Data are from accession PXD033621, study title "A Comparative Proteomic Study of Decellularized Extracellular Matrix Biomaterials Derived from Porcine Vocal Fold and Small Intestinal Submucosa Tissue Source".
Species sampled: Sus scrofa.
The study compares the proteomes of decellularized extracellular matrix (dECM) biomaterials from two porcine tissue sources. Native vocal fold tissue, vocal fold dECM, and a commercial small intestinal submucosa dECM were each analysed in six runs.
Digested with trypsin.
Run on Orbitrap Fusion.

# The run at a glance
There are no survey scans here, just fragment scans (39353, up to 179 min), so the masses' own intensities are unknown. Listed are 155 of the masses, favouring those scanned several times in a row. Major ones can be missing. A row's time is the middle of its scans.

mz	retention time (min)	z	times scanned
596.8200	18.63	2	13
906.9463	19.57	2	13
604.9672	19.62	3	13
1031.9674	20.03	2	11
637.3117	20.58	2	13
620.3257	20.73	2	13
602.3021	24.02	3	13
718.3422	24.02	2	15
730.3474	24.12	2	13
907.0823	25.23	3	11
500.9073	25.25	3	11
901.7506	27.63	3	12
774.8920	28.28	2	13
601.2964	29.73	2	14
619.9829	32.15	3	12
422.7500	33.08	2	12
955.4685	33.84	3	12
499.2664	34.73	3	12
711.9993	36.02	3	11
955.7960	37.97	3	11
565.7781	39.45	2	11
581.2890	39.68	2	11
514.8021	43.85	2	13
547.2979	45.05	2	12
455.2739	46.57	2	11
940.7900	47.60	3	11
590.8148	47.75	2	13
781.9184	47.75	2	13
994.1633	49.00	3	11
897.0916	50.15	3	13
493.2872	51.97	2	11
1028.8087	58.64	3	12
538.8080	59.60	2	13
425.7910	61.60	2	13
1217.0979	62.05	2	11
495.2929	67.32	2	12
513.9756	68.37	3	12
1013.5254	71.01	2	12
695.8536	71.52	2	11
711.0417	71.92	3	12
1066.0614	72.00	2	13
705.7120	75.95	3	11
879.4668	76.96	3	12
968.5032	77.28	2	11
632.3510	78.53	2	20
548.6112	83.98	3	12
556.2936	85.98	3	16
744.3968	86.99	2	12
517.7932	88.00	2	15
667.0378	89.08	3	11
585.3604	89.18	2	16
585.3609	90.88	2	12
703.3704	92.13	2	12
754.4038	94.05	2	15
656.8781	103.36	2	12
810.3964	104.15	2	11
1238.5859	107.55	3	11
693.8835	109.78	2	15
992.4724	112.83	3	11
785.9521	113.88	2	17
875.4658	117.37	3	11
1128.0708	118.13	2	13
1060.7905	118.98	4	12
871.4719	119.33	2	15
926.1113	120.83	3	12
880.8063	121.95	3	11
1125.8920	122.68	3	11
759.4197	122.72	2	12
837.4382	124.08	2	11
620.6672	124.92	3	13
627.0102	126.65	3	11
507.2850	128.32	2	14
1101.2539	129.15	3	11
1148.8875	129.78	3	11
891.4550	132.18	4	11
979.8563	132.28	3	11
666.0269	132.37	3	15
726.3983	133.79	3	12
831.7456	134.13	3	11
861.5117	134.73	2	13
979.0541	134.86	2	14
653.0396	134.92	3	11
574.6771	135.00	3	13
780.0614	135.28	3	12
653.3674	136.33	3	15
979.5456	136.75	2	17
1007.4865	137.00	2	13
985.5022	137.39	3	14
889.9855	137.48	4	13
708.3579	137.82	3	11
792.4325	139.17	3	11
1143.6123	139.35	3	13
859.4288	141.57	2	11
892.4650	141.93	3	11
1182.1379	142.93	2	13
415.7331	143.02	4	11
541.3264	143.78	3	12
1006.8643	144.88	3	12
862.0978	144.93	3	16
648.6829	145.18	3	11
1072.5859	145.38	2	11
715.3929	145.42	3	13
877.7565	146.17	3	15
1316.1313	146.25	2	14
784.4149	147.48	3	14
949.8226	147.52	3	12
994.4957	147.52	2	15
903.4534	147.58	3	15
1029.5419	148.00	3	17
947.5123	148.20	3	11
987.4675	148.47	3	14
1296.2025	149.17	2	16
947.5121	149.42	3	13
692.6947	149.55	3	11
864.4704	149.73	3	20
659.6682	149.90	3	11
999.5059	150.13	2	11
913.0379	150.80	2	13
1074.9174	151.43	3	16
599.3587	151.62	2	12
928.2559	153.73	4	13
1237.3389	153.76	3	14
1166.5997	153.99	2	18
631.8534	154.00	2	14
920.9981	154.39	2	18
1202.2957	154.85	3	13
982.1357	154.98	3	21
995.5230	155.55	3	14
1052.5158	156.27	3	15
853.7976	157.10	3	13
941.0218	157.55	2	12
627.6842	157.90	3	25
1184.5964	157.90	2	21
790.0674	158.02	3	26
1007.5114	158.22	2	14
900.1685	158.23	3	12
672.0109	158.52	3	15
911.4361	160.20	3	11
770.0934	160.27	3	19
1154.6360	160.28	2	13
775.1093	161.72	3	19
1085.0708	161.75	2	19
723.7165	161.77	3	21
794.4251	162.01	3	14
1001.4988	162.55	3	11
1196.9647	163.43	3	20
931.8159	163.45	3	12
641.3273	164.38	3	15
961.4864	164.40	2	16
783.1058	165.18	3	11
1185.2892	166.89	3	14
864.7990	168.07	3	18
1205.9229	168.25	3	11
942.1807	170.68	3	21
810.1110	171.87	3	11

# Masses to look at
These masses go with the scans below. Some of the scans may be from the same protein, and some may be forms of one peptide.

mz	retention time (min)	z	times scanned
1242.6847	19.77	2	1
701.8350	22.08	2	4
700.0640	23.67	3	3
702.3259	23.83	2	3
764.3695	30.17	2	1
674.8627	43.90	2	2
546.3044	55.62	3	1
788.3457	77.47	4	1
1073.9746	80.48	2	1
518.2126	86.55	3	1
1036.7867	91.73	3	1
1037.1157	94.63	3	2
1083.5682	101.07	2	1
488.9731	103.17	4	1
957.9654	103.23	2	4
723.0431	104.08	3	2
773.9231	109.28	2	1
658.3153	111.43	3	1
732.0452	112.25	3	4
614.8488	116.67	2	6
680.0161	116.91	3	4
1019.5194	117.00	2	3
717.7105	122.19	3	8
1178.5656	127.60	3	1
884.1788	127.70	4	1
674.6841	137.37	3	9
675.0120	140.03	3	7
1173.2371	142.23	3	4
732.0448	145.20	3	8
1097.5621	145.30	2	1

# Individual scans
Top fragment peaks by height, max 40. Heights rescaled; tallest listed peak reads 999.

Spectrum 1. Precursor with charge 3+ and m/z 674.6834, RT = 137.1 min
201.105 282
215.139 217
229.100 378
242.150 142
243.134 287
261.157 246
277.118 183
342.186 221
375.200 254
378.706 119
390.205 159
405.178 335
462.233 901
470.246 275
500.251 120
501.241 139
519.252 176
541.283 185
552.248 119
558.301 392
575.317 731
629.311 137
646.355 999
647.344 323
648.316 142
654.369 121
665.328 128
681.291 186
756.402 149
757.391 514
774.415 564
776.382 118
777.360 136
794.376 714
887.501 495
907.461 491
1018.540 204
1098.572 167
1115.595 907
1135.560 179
Best match: IEFEQFLPMLQAISNNK
Posterior probability: 99%
Alternative assignments: none
Protein: Myosin light chain 1/3, skeletal muscle isoform (A0A8D0QDI6)
Identified fragments:
ion	m/z
int(PM-28)	201.11
a2	215.14
int(PM)	229.10
int(LQ)	242.15
b2	243.13
y2	261.16
int(EF)	277.12
int(LPM)	342.19
y3	375.20
y7-18^2+	378.71
b3	390.21
int(FEQ)	405.18
y4	462.23
int(PMLQ)	470.25
b4-18	501.24
b4	519.25
int(PMLQA)	541.28
int(FEQF)	552.25
y10^2+	558.30
y5	575.32
y6	646.36
int(PMLQAI)	654.37
y7-18	756.40
y7-17	757.39
y7	774.42
b6	794.38
y8	887.50
b7	907.46
y9	1018.54
y10-17	1098.57
y10	1115.60
b9	1135.56

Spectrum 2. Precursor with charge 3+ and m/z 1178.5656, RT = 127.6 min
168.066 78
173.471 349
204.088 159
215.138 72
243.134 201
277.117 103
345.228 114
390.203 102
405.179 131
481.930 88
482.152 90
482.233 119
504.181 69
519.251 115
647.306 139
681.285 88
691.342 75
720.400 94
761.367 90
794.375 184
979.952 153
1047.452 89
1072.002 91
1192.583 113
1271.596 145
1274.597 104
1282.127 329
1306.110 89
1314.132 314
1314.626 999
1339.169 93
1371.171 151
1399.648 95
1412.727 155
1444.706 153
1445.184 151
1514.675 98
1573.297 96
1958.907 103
Compared with scan 1, this peptide measures about 1511.65 Da heavier. The peaks in common include scan 1's b2, b3, b4 and b6. Shifted by that mass, divided by the ion's charge: that scan's y10^2+ to 1314.13 (y23^2+ here).
Best match: IEFEQFLPM[+15.9949]LQAISNNKDQGSYEDFVEGLR
Posterior probability: 90%
Alternative assignments: none
Protein: Myosin light chain 1/3, skeletal muscle isoform (A0A8D0QDI6)
Identified fragments:
ion	m/z
a2	215.14
b2	243.13
y3	345.23
b3	390.20
int(FEQ)	405.18
b4	519.25
b5	647.31
y6	720.40
b6	794.38
y11	1271.60
y23-64^2+	1282.13
y23^2+	1314.13
y12	1399.65
y13	1514.68

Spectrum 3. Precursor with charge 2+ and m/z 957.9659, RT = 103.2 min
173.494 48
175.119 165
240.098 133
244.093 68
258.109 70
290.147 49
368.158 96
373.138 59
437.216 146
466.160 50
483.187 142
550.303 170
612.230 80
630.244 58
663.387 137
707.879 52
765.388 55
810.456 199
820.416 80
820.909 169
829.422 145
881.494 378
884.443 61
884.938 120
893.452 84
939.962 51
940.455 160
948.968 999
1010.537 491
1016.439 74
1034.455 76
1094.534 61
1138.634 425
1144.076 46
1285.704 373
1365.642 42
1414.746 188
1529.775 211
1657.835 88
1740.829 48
Best match: EQQDEFKEAFLLFDR
Posterior probability: 99%
Alternative assignments: none
Protein: Myosin light chain 1/3, skeletal muscle isoform (A0A8D0QDI6)
Identified fragments:
ion	m/z
y1	175.12
b2-18	240.10
int(QD)	244.09
b2	258.11
y2	290.15
b3-18	368.16
int(QDE)	373.14
y3	437.22
b4-18	483.19
y4	550.30
b5-18	612.23
b5	630.24
y5	663.39
y11^2+	707.88
y12^2+	765.39
y6	810.46
y13-18^2+	820.42
y13-17^2+	820.91
y13^2+	829.42
y7	881.49
y14-18^2+	884.44
y14-17^2+	884.94
y14^2+	893.45
precursor-18^2+	948.97
y8	1010.54
b8-18	1016.44
b8	1034.46
y9	1138.63
y10	1285.70
b11	1365.64
y11	1414.75
y12	1529.78
y13	1657.84
b14	1740.83

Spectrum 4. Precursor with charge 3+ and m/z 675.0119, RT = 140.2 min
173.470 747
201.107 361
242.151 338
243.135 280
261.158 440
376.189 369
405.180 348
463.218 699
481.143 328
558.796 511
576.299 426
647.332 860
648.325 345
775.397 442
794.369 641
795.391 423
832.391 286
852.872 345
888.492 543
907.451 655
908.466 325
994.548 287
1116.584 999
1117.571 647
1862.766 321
Against scan 1, this peptide measures about 0.99 Da heavier. The peaks in common include scan 1's b2, b6, b7 and y2. Moved by the same mass: that scan's y3 to 376.19, y4 to 463.22, y5 to 576.30, y6 to 647.33, y7 to 775.40.
Best match: IEFEQFLPMLQAISN[+0.9840]NK
Posterior probability: 95%
Alternative assignments: none
Protein: Myosin light chain 1/3, skeletal muscle isoform (A0A8D0QDI6)
Identified fragments:
ion	m/z
int(LQ)	242.15
b2	243.14
y2	261.16
y3	376.19
int(FEQ)	405.18
y4	463.22
y10^2+	558.80
y5	576.30
y6	647.33
y7	775.40
b6	794.37
y8	888.49
b7	907.45
y10	1116.58

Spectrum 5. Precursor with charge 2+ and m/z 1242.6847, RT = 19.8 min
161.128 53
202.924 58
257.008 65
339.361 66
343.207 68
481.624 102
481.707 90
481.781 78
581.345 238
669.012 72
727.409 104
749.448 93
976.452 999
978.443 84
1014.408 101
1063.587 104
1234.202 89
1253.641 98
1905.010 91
Best match: KPAAAAAPAPAPAPAPAPAPAPPKEEK
Posterior probability: 60%
Alternative assignments: none
Protein: Myosin light chain 1/3, skeletal muscle isoform (A0A8D0QDI6), if the peptide is right
Identified fragments:
ion	m/z
b7	581.35
y6	727.41
y10	1063.59

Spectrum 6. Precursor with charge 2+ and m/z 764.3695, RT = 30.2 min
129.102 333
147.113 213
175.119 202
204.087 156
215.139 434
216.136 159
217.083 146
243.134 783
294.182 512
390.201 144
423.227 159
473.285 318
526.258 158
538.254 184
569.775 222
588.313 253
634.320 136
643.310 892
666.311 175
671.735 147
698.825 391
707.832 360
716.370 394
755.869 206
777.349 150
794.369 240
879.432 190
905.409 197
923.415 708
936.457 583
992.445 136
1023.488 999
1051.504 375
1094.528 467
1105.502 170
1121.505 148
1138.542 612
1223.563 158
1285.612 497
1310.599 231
Best match: IEFSKEQQDEFK
Posterior probability: 99%
Alternative assignments: none
Protein: Myosin light chain 1/3, skeletal muscle isoform (A0A8D0QDI6)
Identified fragments:
ion	m/z
y1-18	129.10
y1	147.11
a2	215.14
int(SK)	216.14
b2	243.13
y2	294.18
b3	390.20
y3	423.23
y8^2+	526.26
y4	538.25
y9^2+	569.78
y10^2+	643.31
y5	666.31
y11-18^2+	698.83
y11^2+	707.83
b6-18	716.37
y6-17	777.35
y6	794.37
y7-18	905.41
y7	923.42
y8	1051.50
y9-17	1121.51
y9	1138.54
y10	1285.61

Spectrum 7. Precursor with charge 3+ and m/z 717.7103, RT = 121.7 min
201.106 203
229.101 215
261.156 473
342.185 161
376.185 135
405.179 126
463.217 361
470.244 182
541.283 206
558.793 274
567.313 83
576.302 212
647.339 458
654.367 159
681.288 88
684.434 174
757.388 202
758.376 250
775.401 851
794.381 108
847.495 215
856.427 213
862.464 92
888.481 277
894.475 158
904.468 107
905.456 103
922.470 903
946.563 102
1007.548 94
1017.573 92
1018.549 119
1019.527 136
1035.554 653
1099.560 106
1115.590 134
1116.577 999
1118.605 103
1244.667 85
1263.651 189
Compared with scan 4, the neutral mass is about 128.10 Da heavier. Recurring here: that scan's y2, y3, y4, y5, y8, y10 and y10^2+. Shifted by that mass: scan 4's b6 to 922.47 (b7 here), b7 to 1035.55 (b8 here).
Best match: KIEFEQFLPMLQAISN[+0.9840]NK
Posterior probability: 90%
Alternative assignments: KIEFEQFLPMLQAISNN[+0.9840]K - 10%
Same sequence; the site is what is uncertain.
Protein: Myosin light chain 1/3, skeletal muscle isoform (A0A8D0QDI6)
Identified fragments for the leading candidate:
ion	m/z
int(PM-28)	201.11
int(PM)	229.10
y2	261.16
int(LPM)	342.19
y3	376.19
int(FEQ)	405.18
y4	463.22
int(PMLQ)	470.24
int(PMLQA)	541.28
y10^2+	558.79
y5	576.30
b5	647.34
int(PMLQAI)	654.37
b6-18	757.39
b6-17	758.38
b6	775.40
y8	888.48
a7	894.48
b7-18	904.47
b7	922.47
y9	1019.53
b8	1035.55
y10-17	1099.56
b9-17	1115.59
y10	1116.58
b10	1263.65

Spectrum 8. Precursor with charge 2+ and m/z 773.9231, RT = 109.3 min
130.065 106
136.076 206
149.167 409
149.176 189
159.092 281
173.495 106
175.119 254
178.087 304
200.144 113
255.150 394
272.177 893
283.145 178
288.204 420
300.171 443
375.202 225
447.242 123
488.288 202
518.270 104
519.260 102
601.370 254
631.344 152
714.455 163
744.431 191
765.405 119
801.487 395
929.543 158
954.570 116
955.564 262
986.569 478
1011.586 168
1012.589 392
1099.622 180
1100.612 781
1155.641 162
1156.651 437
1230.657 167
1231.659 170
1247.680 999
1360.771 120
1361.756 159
Best match: WLFNGQSLLLAER
Posterior probability: 99%
Alternative assignments: none
Protein: Ig-like domain-containing protein (CEACAM1, A0A8D0QQD0)
Identified fragments:
ion	m/z
immonium W	159.09
y1	175.12
a2	272.18
b2	300.17
y3	375.20
b3	447.24
y4	488.29
y5	601.37
y6	714.46
y7	801.49
y8	929.54
y9	986.57
y10	1100.61
y11-17	1230.66
y11-17 13C	1231.66
y11	1247.68
y12	1360.77

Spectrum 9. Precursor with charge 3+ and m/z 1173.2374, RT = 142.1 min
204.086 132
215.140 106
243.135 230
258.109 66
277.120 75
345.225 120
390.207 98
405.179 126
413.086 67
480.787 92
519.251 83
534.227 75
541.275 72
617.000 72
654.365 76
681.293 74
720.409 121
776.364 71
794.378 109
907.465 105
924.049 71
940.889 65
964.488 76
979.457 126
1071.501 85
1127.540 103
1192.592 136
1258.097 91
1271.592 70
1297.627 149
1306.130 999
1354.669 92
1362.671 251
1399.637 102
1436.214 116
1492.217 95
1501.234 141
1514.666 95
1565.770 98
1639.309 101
Relative to scan 2, the neutral mass is about 15.98 Da lighter. Shared peaks include scan 2's b3, b4, b6, y3, y6, y11, y12 and y13. Shifted by that mass, divided by the ion's charge: scan 2's y23^2+ to 1306.13.
Best match: IEFEQFLPMLQAISNNKDQGSYEDFVEGLR
Posterior probability: 99%
Alternative assignments: none
Protein: Myosin light chain 1/3, skeletal muscle isoform (A0A8D0QDI6)
Identified fragments:
ion	m/z
a2	215.14
b2	243.14
int(EQ)	258.11
int(EF)	277.12
y3	345.23
b3	390.21
int(FEQ)	405.18
b4	519.25
int(PMLQAI)	654.37
y6	720.41
b6-18	776.36
b6	794.38
b7	907.47
y8	964.49
y17^2+	979.46
y19^2+	1071.50
y9	1127.54
y11	1271.59
y23-17^2+	1297.63
y23^2+	1306.13
y24^2+	1362.67
y12	1399.64
y25^2+	1436.21
y13	1514.67

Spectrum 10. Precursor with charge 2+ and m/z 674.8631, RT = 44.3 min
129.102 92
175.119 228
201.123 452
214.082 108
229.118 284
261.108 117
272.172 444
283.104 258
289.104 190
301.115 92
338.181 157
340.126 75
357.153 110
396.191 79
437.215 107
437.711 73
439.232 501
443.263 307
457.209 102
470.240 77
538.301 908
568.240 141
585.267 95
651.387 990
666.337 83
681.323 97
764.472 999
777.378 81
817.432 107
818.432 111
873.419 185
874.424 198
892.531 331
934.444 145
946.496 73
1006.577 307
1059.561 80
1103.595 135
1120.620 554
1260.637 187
Best match: VENNQLIVTYR
Posterior probability: 99%
Alternative assignments: none
Protein: Ig-like domain-containing protein (CEACAM1, A0A8D0QQD0)
Identified fragments:
ion	m/z
y1	175.12
a2	201.12
b2	229.12
y2	338.18
int(NNQ)	357.15
y3	439.23
b4	457.21
int(NNQL)	470.24
y4	538.30
b5-17	568.24
b5	585.27
y5	651.39
b6-17	681.32
y6	764.47
y7	892.53
y8	1006.58
y9-17	1103.60
y9	1120.62

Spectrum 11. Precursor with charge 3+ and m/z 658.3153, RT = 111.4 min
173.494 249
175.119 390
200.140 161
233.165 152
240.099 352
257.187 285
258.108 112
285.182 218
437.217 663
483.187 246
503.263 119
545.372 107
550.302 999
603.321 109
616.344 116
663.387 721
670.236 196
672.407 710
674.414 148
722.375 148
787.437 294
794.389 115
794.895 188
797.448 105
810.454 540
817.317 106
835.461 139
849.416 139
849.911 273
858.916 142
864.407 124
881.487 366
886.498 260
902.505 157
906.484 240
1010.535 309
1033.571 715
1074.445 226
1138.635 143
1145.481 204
Best match: EQQDEFK[+58.0055]EAFLLFDR
Posterior probability: 25%
Alternative assignments: none
Protein: Myosin light chain 1/3, skeletal muscle isoform (A0A8D0QDI6), if the peptide is right
Identified fragments:
ion	m/z
y1	175.12
b2-18	240.10
b2	258.11
y3	437.22
b4-18	483.19
y4	550.30
y5	663.39
y12^2+	794.39
y12^2+ 13C	794.90
y6	810.45
y13-18^2+	849.42
y13-17^2+	849.91
y7	881.49
y8	1010.54
b8-18	1074.45
b9-18	1145.48

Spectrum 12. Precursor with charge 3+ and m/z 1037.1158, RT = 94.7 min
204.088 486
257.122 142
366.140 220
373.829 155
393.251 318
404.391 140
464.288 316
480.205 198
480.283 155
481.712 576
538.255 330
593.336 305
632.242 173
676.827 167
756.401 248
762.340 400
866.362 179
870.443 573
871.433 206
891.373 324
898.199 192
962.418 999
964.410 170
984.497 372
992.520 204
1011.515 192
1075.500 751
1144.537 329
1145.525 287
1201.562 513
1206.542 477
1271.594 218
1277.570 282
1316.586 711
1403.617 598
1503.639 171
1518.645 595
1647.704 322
Best match: M[+15.9949]KEEEVEALMAGQEDSN[+0.9840]GC[+58.0055]INYEAFVK
Posterior probability: 98%
Alternative assignments: none
Protein: Myosin light chain 1/3, skeletal muscle isoform (A0A8D0QDI6)
Identified fragments:
ion	m/z
y3	393.25
y4	464.29
b8^2+	481.71
b9^2+	538.26
y5	593.34
y6	756.40
b6	762.34
y7	870.44
b7	891.37
b8	962.42
b9	1075.50
y9	1144.54
y10	1201.56
b10	1206.54
b11	1277.57
y11	1316.59
y12	1403.62
y13	1518.65
y14	1647.70

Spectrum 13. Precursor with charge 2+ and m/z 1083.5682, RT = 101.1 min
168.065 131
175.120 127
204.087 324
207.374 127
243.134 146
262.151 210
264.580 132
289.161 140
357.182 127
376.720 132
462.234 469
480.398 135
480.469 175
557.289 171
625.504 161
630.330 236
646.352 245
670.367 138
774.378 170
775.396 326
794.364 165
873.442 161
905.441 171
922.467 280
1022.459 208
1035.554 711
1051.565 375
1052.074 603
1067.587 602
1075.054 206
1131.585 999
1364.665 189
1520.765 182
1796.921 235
Against scan 7, the neutral mass is about 15.01 Da heavier. The peaks in common include scan 7's b6, b7 and b8. Shifted by that mass: scan 7's y10 to 1131.59.
Best match: KIEFEQFLPM[+15.9949]LQAISNNK
Posterior probability: 90%
Alternative assignments: none
Protein: Myosin light chain 1/3, skeletal muscle isoform (A0A8D0QDI6)
Identified fragments:
ion	m/z
int(IE)	243.13
y4	462.23
y10-18^2+	557.29
y6	646.35
b6	775.40
b7-17	905.44
b7	922.47
b8	1035.55
precursor-64^2+	1051.57
precursor-64^2+ 13C	1052.07
y10-64	1067.59
precursor-17^2+	1075.05
y10	1131.59
b12	1520.77

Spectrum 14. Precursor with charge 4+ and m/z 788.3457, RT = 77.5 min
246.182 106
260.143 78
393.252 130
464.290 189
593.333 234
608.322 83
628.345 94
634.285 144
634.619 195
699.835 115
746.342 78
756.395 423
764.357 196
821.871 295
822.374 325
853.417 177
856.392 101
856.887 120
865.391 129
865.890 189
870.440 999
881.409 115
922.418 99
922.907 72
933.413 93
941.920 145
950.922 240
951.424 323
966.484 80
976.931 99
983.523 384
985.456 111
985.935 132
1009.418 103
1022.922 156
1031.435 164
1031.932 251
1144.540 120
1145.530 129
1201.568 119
Compared with scan 12, this peptide measures about 41.03 Da heavier. The peaks in common include scan 12's y3, y4, y5, y6, y7, y9 and y10.
Best match: [+42.0106]-MKEEEVEALM[+15.9949]AGQEDSNGC[+58.0055]INYEAFVK
Posterior probability: 55%
Alternative assignments: [+42.0106]-M[+15.9949]KEEEVEALMAGQEDSNGC[+58.0055]INYEAFVK - 35%
Same sequence; the site is what is uncertain.
Protein: Myosin light chain 1/3, skeletal muscle isoform (A0A8D0QDI6)
Identified fragments for the leading candidate:
ion	m/z
y2	246.18
y3	393.25
y4	464.29
y5	593.33
y6	756.40
y7-17	853.42
y7	870.44
y8	983.52
y9	1144.54
y10	1201.57

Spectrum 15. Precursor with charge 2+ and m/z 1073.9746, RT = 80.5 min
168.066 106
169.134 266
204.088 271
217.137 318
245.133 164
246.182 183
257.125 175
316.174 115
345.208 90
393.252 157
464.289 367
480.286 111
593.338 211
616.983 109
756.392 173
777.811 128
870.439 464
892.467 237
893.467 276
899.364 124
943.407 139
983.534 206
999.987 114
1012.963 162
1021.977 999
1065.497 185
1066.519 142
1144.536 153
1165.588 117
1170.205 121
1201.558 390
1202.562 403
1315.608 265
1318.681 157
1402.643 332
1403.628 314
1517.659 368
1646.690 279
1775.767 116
Compared with scan 12, this peptide measures about 962.39 Da lighter. Recurring here: scan 12's y3, y4, y5, y6, y7, y9 and y10.
Best match: LMAGQEDSNGC[+58.0055]INYEAFVK
Posterior probability: 99%
Alternative assignments: none
Protein: Myosin light chain 1/3, skeletal muscle isoform (A0A8D0QDI6)
Identified fragments:
ion	m/z
a2	217.14
b2	245.13
y2	246.18
int(AGQ)	257.13
b3	316.17
y3	393.25
y4	464.29
y5	593.34
y6	756.39
y7	870.44
y17-17^2+	943.41
y8	983.53
y9	1144.54
y10	1201.56
y10 13C	1202.56
y11	1315.61
y12	1402.64
y13	1517.66
y14	1646.69

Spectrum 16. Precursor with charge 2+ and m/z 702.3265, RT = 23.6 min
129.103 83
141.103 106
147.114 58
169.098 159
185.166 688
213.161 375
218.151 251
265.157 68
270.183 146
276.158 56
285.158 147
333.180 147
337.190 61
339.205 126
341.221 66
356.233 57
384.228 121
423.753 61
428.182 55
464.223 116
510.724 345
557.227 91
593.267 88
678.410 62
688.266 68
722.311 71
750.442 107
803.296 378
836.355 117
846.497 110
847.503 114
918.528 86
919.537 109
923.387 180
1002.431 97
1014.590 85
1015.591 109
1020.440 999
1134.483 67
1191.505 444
Best match: VLGNPSNEEMN[+0.9840]AK
Posterior probability: 99%
Alternative assignments: none
Protein: Myosin light chain 1/3, skeletal muscle isoform (A0A8D0QDI6)
Identified fragments:
ion	m/z
y1-18	129.10
y1	147.11
a2	185.17
b2	213.16
y2	218.15
b3	270.18
int(LGN)	285.16
y3	333.18
a4	356.23
b4	384.23
int(PSNE)	428.18
y4	464.22
y9^2+	510.72
int(PSNEE)	557.23
y5	593.27
int(PSNEEM)	688.27
y6	722.31
y7	836.36
y8	923.39
y9-18	1002.43
y9	1020.44
y10	1134.48
y11	1191.51

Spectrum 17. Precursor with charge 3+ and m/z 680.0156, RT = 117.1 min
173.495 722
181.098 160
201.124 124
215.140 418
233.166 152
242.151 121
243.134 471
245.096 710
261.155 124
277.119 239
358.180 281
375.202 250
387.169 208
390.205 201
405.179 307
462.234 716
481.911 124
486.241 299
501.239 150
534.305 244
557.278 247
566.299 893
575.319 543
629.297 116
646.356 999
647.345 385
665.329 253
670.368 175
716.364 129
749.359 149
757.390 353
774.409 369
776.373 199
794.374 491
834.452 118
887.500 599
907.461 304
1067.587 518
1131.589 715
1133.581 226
Compared with scan 1, this peptide measures about 16.00 Da heavier. Shared peaks include scan 1's b7, y2, y3, y4, y5, y6, y7 and y8. Moved by the same mass, divided by the ion's charge: scan 1's y10 to 1131.59, y10^2+ to 566.30.
Best match: IEFEQFLPM[+15.9949]LQAISNNK
Posterior probability: 99%
Alternative assignments: none
Protein: Myosin light chain 1/3, skeletal muscle isoform (A0A8D0QDI6)
Identified fragments:
ion	m/z
int(IS)	201.12
a2	215.14
int(LQ)	242.15
b2	243.13
int(PM[+15.9949])	245.10
y2	261.16
int(EF)	277.12
int(LPM[+15.9949])	358.18
y3	375.20
int(FEQ-18)	387.17
b3	390.21
int(FEQ)	405.18
y4	462.23
int(PM[+15.9949]LQ)	486.24
b4-18	501.24
int(PM[+15.9949]LQA)	557.28
y10^2+	566.30
y5	575.32
b5-18	629.30
y6	646.36
int(PM[+15.9949]LQAI)	670.37
y7-17	757.39
y7	774.41
b6-18	776.37
b6	794.37
y8	887.50
b7	907.46
y10-64	1067.59
y10	1131.59

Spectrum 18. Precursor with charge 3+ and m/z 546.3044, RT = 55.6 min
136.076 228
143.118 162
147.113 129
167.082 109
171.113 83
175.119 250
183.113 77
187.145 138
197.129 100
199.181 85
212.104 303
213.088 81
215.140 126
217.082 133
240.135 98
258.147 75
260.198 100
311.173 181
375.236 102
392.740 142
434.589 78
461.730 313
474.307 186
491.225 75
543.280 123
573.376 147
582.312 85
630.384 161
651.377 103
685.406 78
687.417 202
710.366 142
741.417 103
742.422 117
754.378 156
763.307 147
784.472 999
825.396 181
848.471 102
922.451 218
Best match: VAVSADPNVPNVVVTR
Posterior probability: 98%
Alternative assignments: none
Protein: Rho GDP-dissociation inhibitor 1 (ARHGDIA, A0A8D1SFL6)
Identified fragments:
ion	m/z
a2	143.12
b2	171.11
y1	175.12
int(AVS-18)	240.14
int(AVS)	258.15
int(PNV)	311.17
y3	375.24
y7^2+	392.74
y4	474.31
b6	543.28
y5	573.38
y6	687.42
b8	754.38
y7	784.47

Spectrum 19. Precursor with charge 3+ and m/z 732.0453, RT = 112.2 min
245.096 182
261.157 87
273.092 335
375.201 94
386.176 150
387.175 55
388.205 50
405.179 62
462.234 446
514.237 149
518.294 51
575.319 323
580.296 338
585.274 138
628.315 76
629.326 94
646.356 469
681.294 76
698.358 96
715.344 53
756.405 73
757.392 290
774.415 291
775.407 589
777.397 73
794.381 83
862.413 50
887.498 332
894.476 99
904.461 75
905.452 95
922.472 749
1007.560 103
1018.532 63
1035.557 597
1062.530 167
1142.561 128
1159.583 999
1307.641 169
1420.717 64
Best match: unidentified

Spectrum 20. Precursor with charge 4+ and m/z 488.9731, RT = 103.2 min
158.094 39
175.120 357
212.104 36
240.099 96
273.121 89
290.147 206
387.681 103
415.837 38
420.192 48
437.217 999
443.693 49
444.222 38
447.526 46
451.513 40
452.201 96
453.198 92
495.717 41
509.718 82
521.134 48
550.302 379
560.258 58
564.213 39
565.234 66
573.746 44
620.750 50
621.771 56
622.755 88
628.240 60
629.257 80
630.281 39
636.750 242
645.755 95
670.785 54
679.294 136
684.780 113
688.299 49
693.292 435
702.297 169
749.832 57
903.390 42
Best match: EQQDEFKEAFLLFDR with a calcium ion in place of two protons (+37.947 Da); the site is not settled
Posterior probability: 40%
Alternative assignments: none
Protein: Myosin light chain 1/3, skeletal muscle isoform (A0A8D0QDI6), if the peptide is right
Identified fragments:
ion	m/z
y1-17	158.09
y1	175.12
b2-18	240.10
y2-17	273.12
y2	290.15
y3-17	420.19
y3	437.22
b4-18	521.13
y4	550.30
b10-18^2+	636.75
b10^2+	645.76
b11-18^2+	693.29
b11^2+	702.30
b12-18^2+	749.83

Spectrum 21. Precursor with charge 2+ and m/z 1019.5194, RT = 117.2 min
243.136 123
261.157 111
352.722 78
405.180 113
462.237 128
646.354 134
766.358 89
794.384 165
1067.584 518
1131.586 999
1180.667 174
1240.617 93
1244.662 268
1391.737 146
The same neutral mass as scan 17, at another charge and at about the same time. Shared peaks include scan 17's b2, b6, y2, y4, y6 and y10.
Best match: IEFEQFLPM[+15.9949]LQAISNNK
Posterior probability: 90%
Alternative assignments: none
Protein: Myosin light chain 1/3, skeletal muscle isoform (A0A8D0QDI6)
Identified fragments:
ion	m/z
b2	243.14
y2	261.16
int(FEQ)	405.18
y4	462.24
y6	646.35
b6	794.38
y10-64	1067.58
y10	1131.59
y11-64	1180.67
y11	1244.66
y12	1391.74

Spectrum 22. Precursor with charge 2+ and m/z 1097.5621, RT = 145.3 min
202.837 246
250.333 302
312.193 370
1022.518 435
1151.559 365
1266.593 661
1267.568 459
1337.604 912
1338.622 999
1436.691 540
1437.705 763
Best match: FVSPLTLVADEGWFITENR
Posterior probability: 90%
Alternative assignments: none
Protein: Glycerophosphocholine cholinephosphodiesterase ENPP6 (ENPP6, Q58D68)
Identified fragments:
ion	m/z
int(PLT)	312.19
y8	1022.52
y9	1151.56
y10	1266.59
y11	1337.60
y12	1436.69
y12 13C	1437.71

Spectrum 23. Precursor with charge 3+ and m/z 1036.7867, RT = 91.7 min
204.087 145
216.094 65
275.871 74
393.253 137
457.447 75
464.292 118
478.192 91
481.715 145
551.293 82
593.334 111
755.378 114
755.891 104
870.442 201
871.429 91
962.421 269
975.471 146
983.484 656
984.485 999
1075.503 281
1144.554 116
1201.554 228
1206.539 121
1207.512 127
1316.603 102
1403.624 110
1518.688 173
Compared with scan 12, the neutral mass is about 0.99 Da lighter. The peaks in common include that scan's b9, b10, y3, y4, y5, y7, y9 and y10.
Best match: M[+15.9949]KEEEVEALMAGQEDSNGC[+58.0055]INYEAFVK
Posterior probability: 90%
Alternative assignments: none
Protein: Myosin light chain 1/3, skeletal muscle isoform (A0A8D0QDI6)
Identified fragments:
ion	m/z
y3	393.25
y4	464.29
b8^2+	481.72
y5	593.33
y7	870.44
b8	962.42
b9	1075.50
y9	1144.55
y10	1201.55
b10	1206.54
b12-18	1316.60

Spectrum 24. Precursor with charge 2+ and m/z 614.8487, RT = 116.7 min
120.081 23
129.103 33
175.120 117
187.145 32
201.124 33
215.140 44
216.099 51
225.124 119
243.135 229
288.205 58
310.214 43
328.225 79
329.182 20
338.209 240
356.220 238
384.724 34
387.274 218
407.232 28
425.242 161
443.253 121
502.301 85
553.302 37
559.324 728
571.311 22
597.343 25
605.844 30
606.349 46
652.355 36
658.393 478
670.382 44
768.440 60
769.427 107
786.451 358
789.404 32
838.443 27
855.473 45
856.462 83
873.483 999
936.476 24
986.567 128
Best match: [+27.9949]-ITLSQVGDVLR
Posterior probability: 85%
Alternative assignments: none
Protein: Myosin light chain 1/3, skeletal muscle isoform (A0A8D0QDI6)
Identified fragments:
ion	m/z
y1	175.12
int(LS)	201.12
a2	215.14
int(SQ)	216.10
b2-18	225.12
b2	243.14
y2	288.21
a3	328.23
int(LSQ)	329.18
b3-18	338.21
b3	356.22
y7-18^2+	384.72
y3	387.27
b4-18	425.24
b4	443.25
y4	502.30
b5-18	553.30
y5	559.32
b5	571.31
precursor-18^2+	605.84
y6	658.39
b6	670.38
y7-18	768.44
y7-17	769.43
y7	786.45
y8-18	855.47
y8-17	856.46
y8	873.48
y9	986.57

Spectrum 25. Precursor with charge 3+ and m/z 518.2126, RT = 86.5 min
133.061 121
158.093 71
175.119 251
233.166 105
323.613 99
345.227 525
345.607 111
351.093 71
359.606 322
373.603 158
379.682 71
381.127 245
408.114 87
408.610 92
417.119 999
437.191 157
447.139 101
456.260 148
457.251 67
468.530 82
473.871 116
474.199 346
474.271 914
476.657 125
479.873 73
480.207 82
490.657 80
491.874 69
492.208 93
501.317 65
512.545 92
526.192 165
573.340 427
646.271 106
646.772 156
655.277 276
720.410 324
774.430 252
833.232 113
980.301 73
Best match: DQGSYEDFVEGLR with a calcium ion in place of two protons (+37.947 Da) (unlocalised)
Posterior probability: 90%
Alternative assignments: none
Protein: Myosin light chain 1/3, skeletal muscle isoform (A0A8D0QDI6)
Identified fragments:
ion	m/z
y1-17	158.09
y1	175.12
y3	345.23
y4-18	456.26
y4	474.27
y12^3+	479.87
y12^3+ 13C	480.21
precursor-17^3+	512.55
y5	573.34
y11-18^2+	646.27
y11-18^2+ 13C	646.77
y11^2+	655.28
y6	720.41
b7	833.23
b8	980.30

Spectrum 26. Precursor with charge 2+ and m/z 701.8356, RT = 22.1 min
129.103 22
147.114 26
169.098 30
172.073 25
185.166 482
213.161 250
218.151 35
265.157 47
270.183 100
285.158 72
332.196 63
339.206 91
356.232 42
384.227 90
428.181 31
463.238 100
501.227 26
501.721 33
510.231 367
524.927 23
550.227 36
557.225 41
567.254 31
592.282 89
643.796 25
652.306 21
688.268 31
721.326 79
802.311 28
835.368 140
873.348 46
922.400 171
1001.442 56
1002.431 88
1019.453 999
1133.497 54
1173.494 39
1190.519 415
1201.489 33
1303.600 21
Relative to scan 16, this peptide measures about 0.98 Da lighter. Shared peaks include scan 16's b2, b3, b4, y1 and y2. Shifted by that mass: that scan's y3 to 332.20, y4 to 463.24, y5 to 592.28, y6 to 721.33, y7 to 835.37.
Best match: VLGNPSNEEMNAK
Posterior probability: 99%
Alternative assignments: none
Protein: Myosin light chain 1/3, skeletal muscle isoform (A0A8D0QDI6)
Identified fragments:
ion	m/z
y1-18	129.10
y1	147.11
int(GN)	172.07
a2	185.17
b2	213.16
y2	218.15
b3	270.18
int(LGN)	285.16
y3	332.20
a4	356.23
b4	384.23
int(PSNE)	428.18
y4	463.24
y9-18^2+	501.23
y9-17^2+	501.72
y9^2+	510.23
int(PSNEE)	557.23
y10^2+	567.25
y5	592.28
y12-17^2+	643.80
y12^2+	652.31
int(PSNEEM)	688.27
y6	721.33
y7	835.37
y8	922.40
y9-18	1001.44
y9-17	1002.43
y9	1019.45
y10	1133.50
y11-17	1173.49
y11	1190.52
y12	1303.60

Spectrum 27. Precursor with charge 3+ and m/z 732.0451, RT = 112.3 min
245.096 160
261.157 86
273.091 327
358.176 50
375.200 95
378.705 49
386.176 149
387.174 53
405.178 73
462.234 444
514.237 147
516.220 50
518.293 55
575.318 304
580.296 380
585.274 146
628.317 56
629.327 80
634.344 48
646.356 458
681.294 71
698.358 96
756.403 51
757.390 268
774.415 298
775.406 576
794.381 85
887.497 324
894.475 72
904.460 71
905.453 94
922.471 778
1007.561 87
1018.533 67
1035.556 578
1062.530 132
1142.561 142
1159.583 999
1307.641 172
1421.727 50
Best match: unknown

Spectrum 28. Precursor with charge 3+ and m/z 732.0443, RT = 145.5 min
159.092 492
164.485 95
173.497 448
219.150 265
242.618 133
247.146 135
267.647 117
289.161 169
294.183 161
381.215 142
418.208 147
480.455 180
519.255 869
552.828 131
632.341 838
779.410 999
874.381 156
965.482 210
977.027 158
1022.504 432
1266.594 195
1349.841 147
Best match: FVSPLTLVADEGWFITENR
Posterior probability: 99%
Alternative assignments: none
Protein: Glycerophosphocholine cholinephosphodiesterase ENPP6 (ENPP6, Q58D68)
Identified fragments:
ion	m/z
immonium W	159.09
a2	219.15
b2	247.15
y2	289.16
y3	418.21
y4	519.26
y5	632.34
y6	779.41
y7	965.48
y8	1022.50
y10	1266.59

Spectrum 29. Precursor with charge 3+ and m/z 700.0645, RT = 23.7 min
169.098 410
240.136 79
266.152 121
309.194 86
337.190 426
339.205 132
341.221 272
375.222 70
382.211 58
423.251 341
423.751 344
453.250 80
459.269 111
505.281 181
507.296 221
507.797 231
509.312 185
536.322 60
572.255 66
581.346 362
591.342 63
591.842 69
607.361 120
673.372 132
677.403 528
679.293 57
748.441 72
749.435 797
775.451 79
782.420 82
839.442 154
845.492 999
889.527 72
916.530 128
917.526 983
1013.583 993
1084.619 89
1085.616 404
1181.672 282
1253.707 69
Best match: KPAAAAAPAPAPAPAPAPAPAPPK
Posterior probability: 99%
Alternative assignments: none
Protein: Myosin light chain 1/3, skeletal muscle isoform (A0A8D0QDI6)
Identified fragments:
ion	m/z
int(PA)	169.10
int(PAA)	240.14
int(PAP)	266.15
int(APAP)	337.19
y7^2+	339.21
y3	341.22
b9^2+	375.22
int(PAAAA)	382.21
y9^2+	423.25
b10^2+	423.75
int(PAAAAA)	453.25
b11^2+	459.27
int(PAPAPA)	505.28
y11^2+	507.30
b12^2+	507.80
y5	509.31
b7	581.35
y13^2+	591.34
b14^2+	591.84
y7	677.40
y8	748.44
b9	749.44
y9	845.49
a11	889.53
y10	916.53
b11	917.53
y11	1013.58
y12	1084.62
b13	1085.62
y13	1181.67
b15	1253.71

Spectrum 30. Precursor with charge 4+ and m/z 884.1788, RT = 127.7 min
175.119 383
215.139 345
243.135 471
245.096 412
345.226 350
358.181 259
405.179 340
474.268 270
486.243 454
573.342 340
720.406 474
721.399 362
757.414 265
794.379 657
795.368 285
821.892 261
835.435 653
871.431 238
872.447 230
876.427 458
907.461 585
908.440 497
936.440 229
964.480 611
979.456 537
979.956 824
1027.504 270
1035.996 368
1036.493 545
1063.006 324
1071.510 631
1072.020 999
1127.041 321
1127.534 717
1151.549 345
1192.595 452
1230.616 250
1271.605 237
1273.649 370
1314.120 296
The same neutral mass as scan 2, in a different charge state and at about the same time. Shared peaks include that scan's b2, b6, y3, y6, y11 and y23^2+.
Best match: IEFEQFLPM[+15.9949]LQAISNNKDQGSYEDFVEGLR
Posterior probability: 99%
Alternative assignments: none
Protein: Myosin light chain 1/3, skeletal muscle isoform (A0A8D0QDI6)
Identified fragments:
ion	m/z
y1	175.12
a2	215.14
b2	243.14
int(PM[+15.9949])	245.10
y3	345.23
int(LPM[+15.9949])	358.18
int(FEQ)	405.18
y4	474.27
int(PM[+15.9949]LQ)	486.24
y5	573.34
y6	720.41
b6	794.38
y14^2+	821.89
y7	835.44
y23^3+	876.43
b7	907.46
y8	964.48
y17^2+	979.46
y17^2+ 13C	979.96
y18^2+	1036.00
y18^2+ 13C	1036.49
y19-17^2+	1063.01
y19^2+	1071.51
y19^2+ 13C	1072.02
y20-17^2+	1127.04
y9	1127.53
b9	1151.55
y11	1271.61
y23^2+	1314.12

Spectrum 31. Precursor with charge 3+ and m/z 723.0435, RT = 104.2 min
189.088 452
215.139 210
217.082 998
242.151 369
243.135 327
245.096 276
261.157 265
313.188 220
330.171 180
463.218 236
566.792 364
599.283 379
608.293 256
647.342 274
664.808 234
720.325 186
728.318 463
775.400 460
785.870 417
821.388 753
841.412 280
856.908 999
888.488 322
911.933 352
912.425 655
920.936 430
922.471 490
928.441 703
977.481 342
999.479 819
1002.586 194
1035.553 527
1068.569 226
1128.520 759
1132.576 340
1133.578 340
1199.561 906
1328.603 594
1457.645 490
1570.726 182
Against scan 13, this peptide measures about 0.99 Da heavier. Recurring here: scan 13's b6, b7 and b8. Moved by the same mass: scan 13's y4 to 463.22, y10 to 1132.58.
Best match: KIEFEQFLPM[+15.9949]LQAISN[+0.9840]NK
Posterior probability: 65%
Alternative assignments: KIEFEQFLP[+15.9949]MLQAISN[+0.9840]NK - 15%; KIEFEQFLPM[+15.9949]LQAISNN[+0.9840]K - 5%
Same sequence; the site is what is uncertain.
Protein: Myosin light chain 1/3, skeletal muscle isoform (A0A8D0QDI6)
Identified fragments for the leading candidate:
ion	m/z
y2	261.16
y4	463.22
y10^2+	566.79
b5	647.34
b6	775.40
y8	888.49
b7	922.47
b8	1035.55
y10-64	1068.57
y10	1132.58
y10 13C	1133.58

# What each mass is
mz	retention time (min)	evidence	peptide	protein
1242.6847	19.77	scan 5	KPAAAAAPAPAPAPAPAPAPAPPKEEK (uncertain)	Myosin light chain 1/3, skeletal muscle isoform (A0A8D0QDI6), if the peptide is right
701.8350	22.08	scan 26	VLGNPSNEEMNAK	Myosin light chain 1/3, skeletal muscle isoform (A0A8D0QDI6)
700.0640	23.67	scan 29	KPAAAAAPAPAPAPAPAPAPAPPK	Myosin light chain 1/3, skeletal muscle isoform (A0A8D0QDI6)
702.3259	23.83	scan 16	VLGNPSNEEMN[+0.9840]AK	Myosin light chain 1/3, skeletal muscle isoform (A0A8D0QDI6)
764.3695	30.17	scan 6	IEFSKEQQDEFK	Myosin light chain 1/3, skeletal muscle isoform (A0A8D0QDI6)
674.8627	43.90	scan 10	VENNQLIVTYR	CEACAM1
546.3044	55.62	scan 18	VAVSADPNVPNVVVTR	ARHGDIA
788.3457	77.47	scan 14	[+42.0106]-MKEEEVEALM[+15.9949]AGQEDSNGC[+58.0055]INYEAFVK (site uncertain)	Myosin light chain 1/3, skeletal muscle isoform (A0A8D0QDI6)
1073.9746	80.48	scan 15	LMAGQEDSNGC[+58.0055]INYEAFVK	Myosin light chain 1/3, skeletal muscle isoform (A0A8D0QDI6)
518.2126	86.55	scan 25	DQGSYEDFVEGLR, carrying a calcium ion in place of two protons (+37.947 Da) at an undetermined site	Myosin light chain 1/3, skeletal muscle isoform (A0A8D0QDI6)
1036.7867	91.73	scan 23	M[+15.9949]KEEEVEALMAGQEDSNGC[+58.0055]INYEAFVK	Myosin light chain 1/3, skeletal muscle isoform (A0A8D0QDI6)
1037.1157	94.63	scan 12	M[+15.9949]KEEEVEALMAGQEDSN[+0.9840]GC[+58.0055]INYEAFVK	Myosin light chain 1/3, skeletal muscle isoform (A0A8D0QDI6)
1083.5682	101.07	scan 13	KIEFEQFLPM[+15.9949]LQAISNNK	Myosin light chain 1/3, skeletal muscle isoform (A0A8D0QDI6)
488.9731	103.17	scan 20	EQQDEFKEAFLLFDR with a calcium ion in place of two protons (+37.947 Da) (unlocalised) (only a guess)	Myosin light chain 1/3, skeletal muscle isoform (A0A8D0QDI6), if the peptide is right
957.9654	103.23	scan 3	EQQDEFKEAFLLFDR	Myosin light chain 1/3, skeletal muscle isoform (A0A8D0QDI6)
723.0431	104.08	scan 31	KIEFEQFLPM[+15.9949]LQAISN[+0.9840]NK (site uncertain)	Myosin light chain 1/3, skeletal muscle isoform (A0A8D0QDI6)
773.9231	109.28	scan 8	WLFNGQSLLLAER	CEACAM1
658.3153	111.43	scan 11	EQQDEFK[+58.0055]EAFLLFDR (only a guess)	Myosin light chain 1/3, skeletal muscle isoform (A0A8D0QDI6), if the peptide is right
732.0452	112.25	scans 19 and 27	unknown	-
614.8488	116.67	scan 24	[+27.9949]-ITLSQVGDVLR	Myosin light chain 1/3, skeletal muscle isoform (A0A8D0QDI6)
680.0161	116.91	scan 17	IEFEQFLPM[+15.9949]LQAISNNK	Myosin light chain 1/3, skeletal muscle isoform (A0A8D0QDI6)
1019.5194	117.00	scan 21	IEFEQFLPM[+15.9949]LQAISNNK	Myosin light chain 1/3, skeletal muscle isoform (A0A8D0QDI6)
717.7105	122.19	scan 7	KIEFEQFLPMLQAISN[+0.9840]NK (site uncertain)	Myosin light chain 1/3, skeletal muscle isoform (A0A8D0QDI6)
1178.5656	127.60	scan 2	IEFEQFLPM[+15.9949]LQAISNNKDQGSYEDFVEGLR	Myosin light chain 1/3, skeletal muscle isoform (A0A8D0QDI6)
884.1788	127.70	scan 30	IEFEQFLPM[+15.9949]LQAISNNKDQGSYEDFVEGLR	Myosin light chain 1/3, skeletal muscle isoform (A0A8D0QDI6)
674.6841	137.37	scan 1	IEFEQFLPMLQAISNNK	Myosin light chain 1/3, skeletal muscle isoform (A0A8D0QDI6)
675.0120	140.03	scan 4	IEFEQFLPMLQAISN[+0.9840]NK	Myosin light chain 1/3, skeletal muscle isoform (A0A8D0QDI6)
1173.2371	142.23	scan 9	IEFEQFLPMLQAISNNKDQGSYEDFVEGLR	Myosin light chain 1/3, skeletal muscle isoform (A0A8D0QDI6)
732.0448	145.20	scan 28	FVSPLTLVADEGWFITENR	ENPP6
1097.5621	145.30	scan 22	FVSPLTLVADEGWFITENR	ENPP6

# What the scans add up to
- Scans 1, 2, 3, 4, 6, 7, 9, 12, 13, 14, 15, 16, 17, 21, 23, 24, 25, 26, 29, 30 and 31: 11 peptides of Myosin light chain 1/3, skeletal muscle isoform (A0A8D0QDI6). These scans cover residues 9-32, 48-67, 73-83, 97-140 and 166-192 of its 197 residues. Scans 5, 11 and 20 may belong here too.
- Scans 8 and 10: 2 peptides of Ig-like domain-containing protein (CEACAM1, A0A8D0QQD0). These scans cover residues 73-83 and 271-283 of its 484 residues.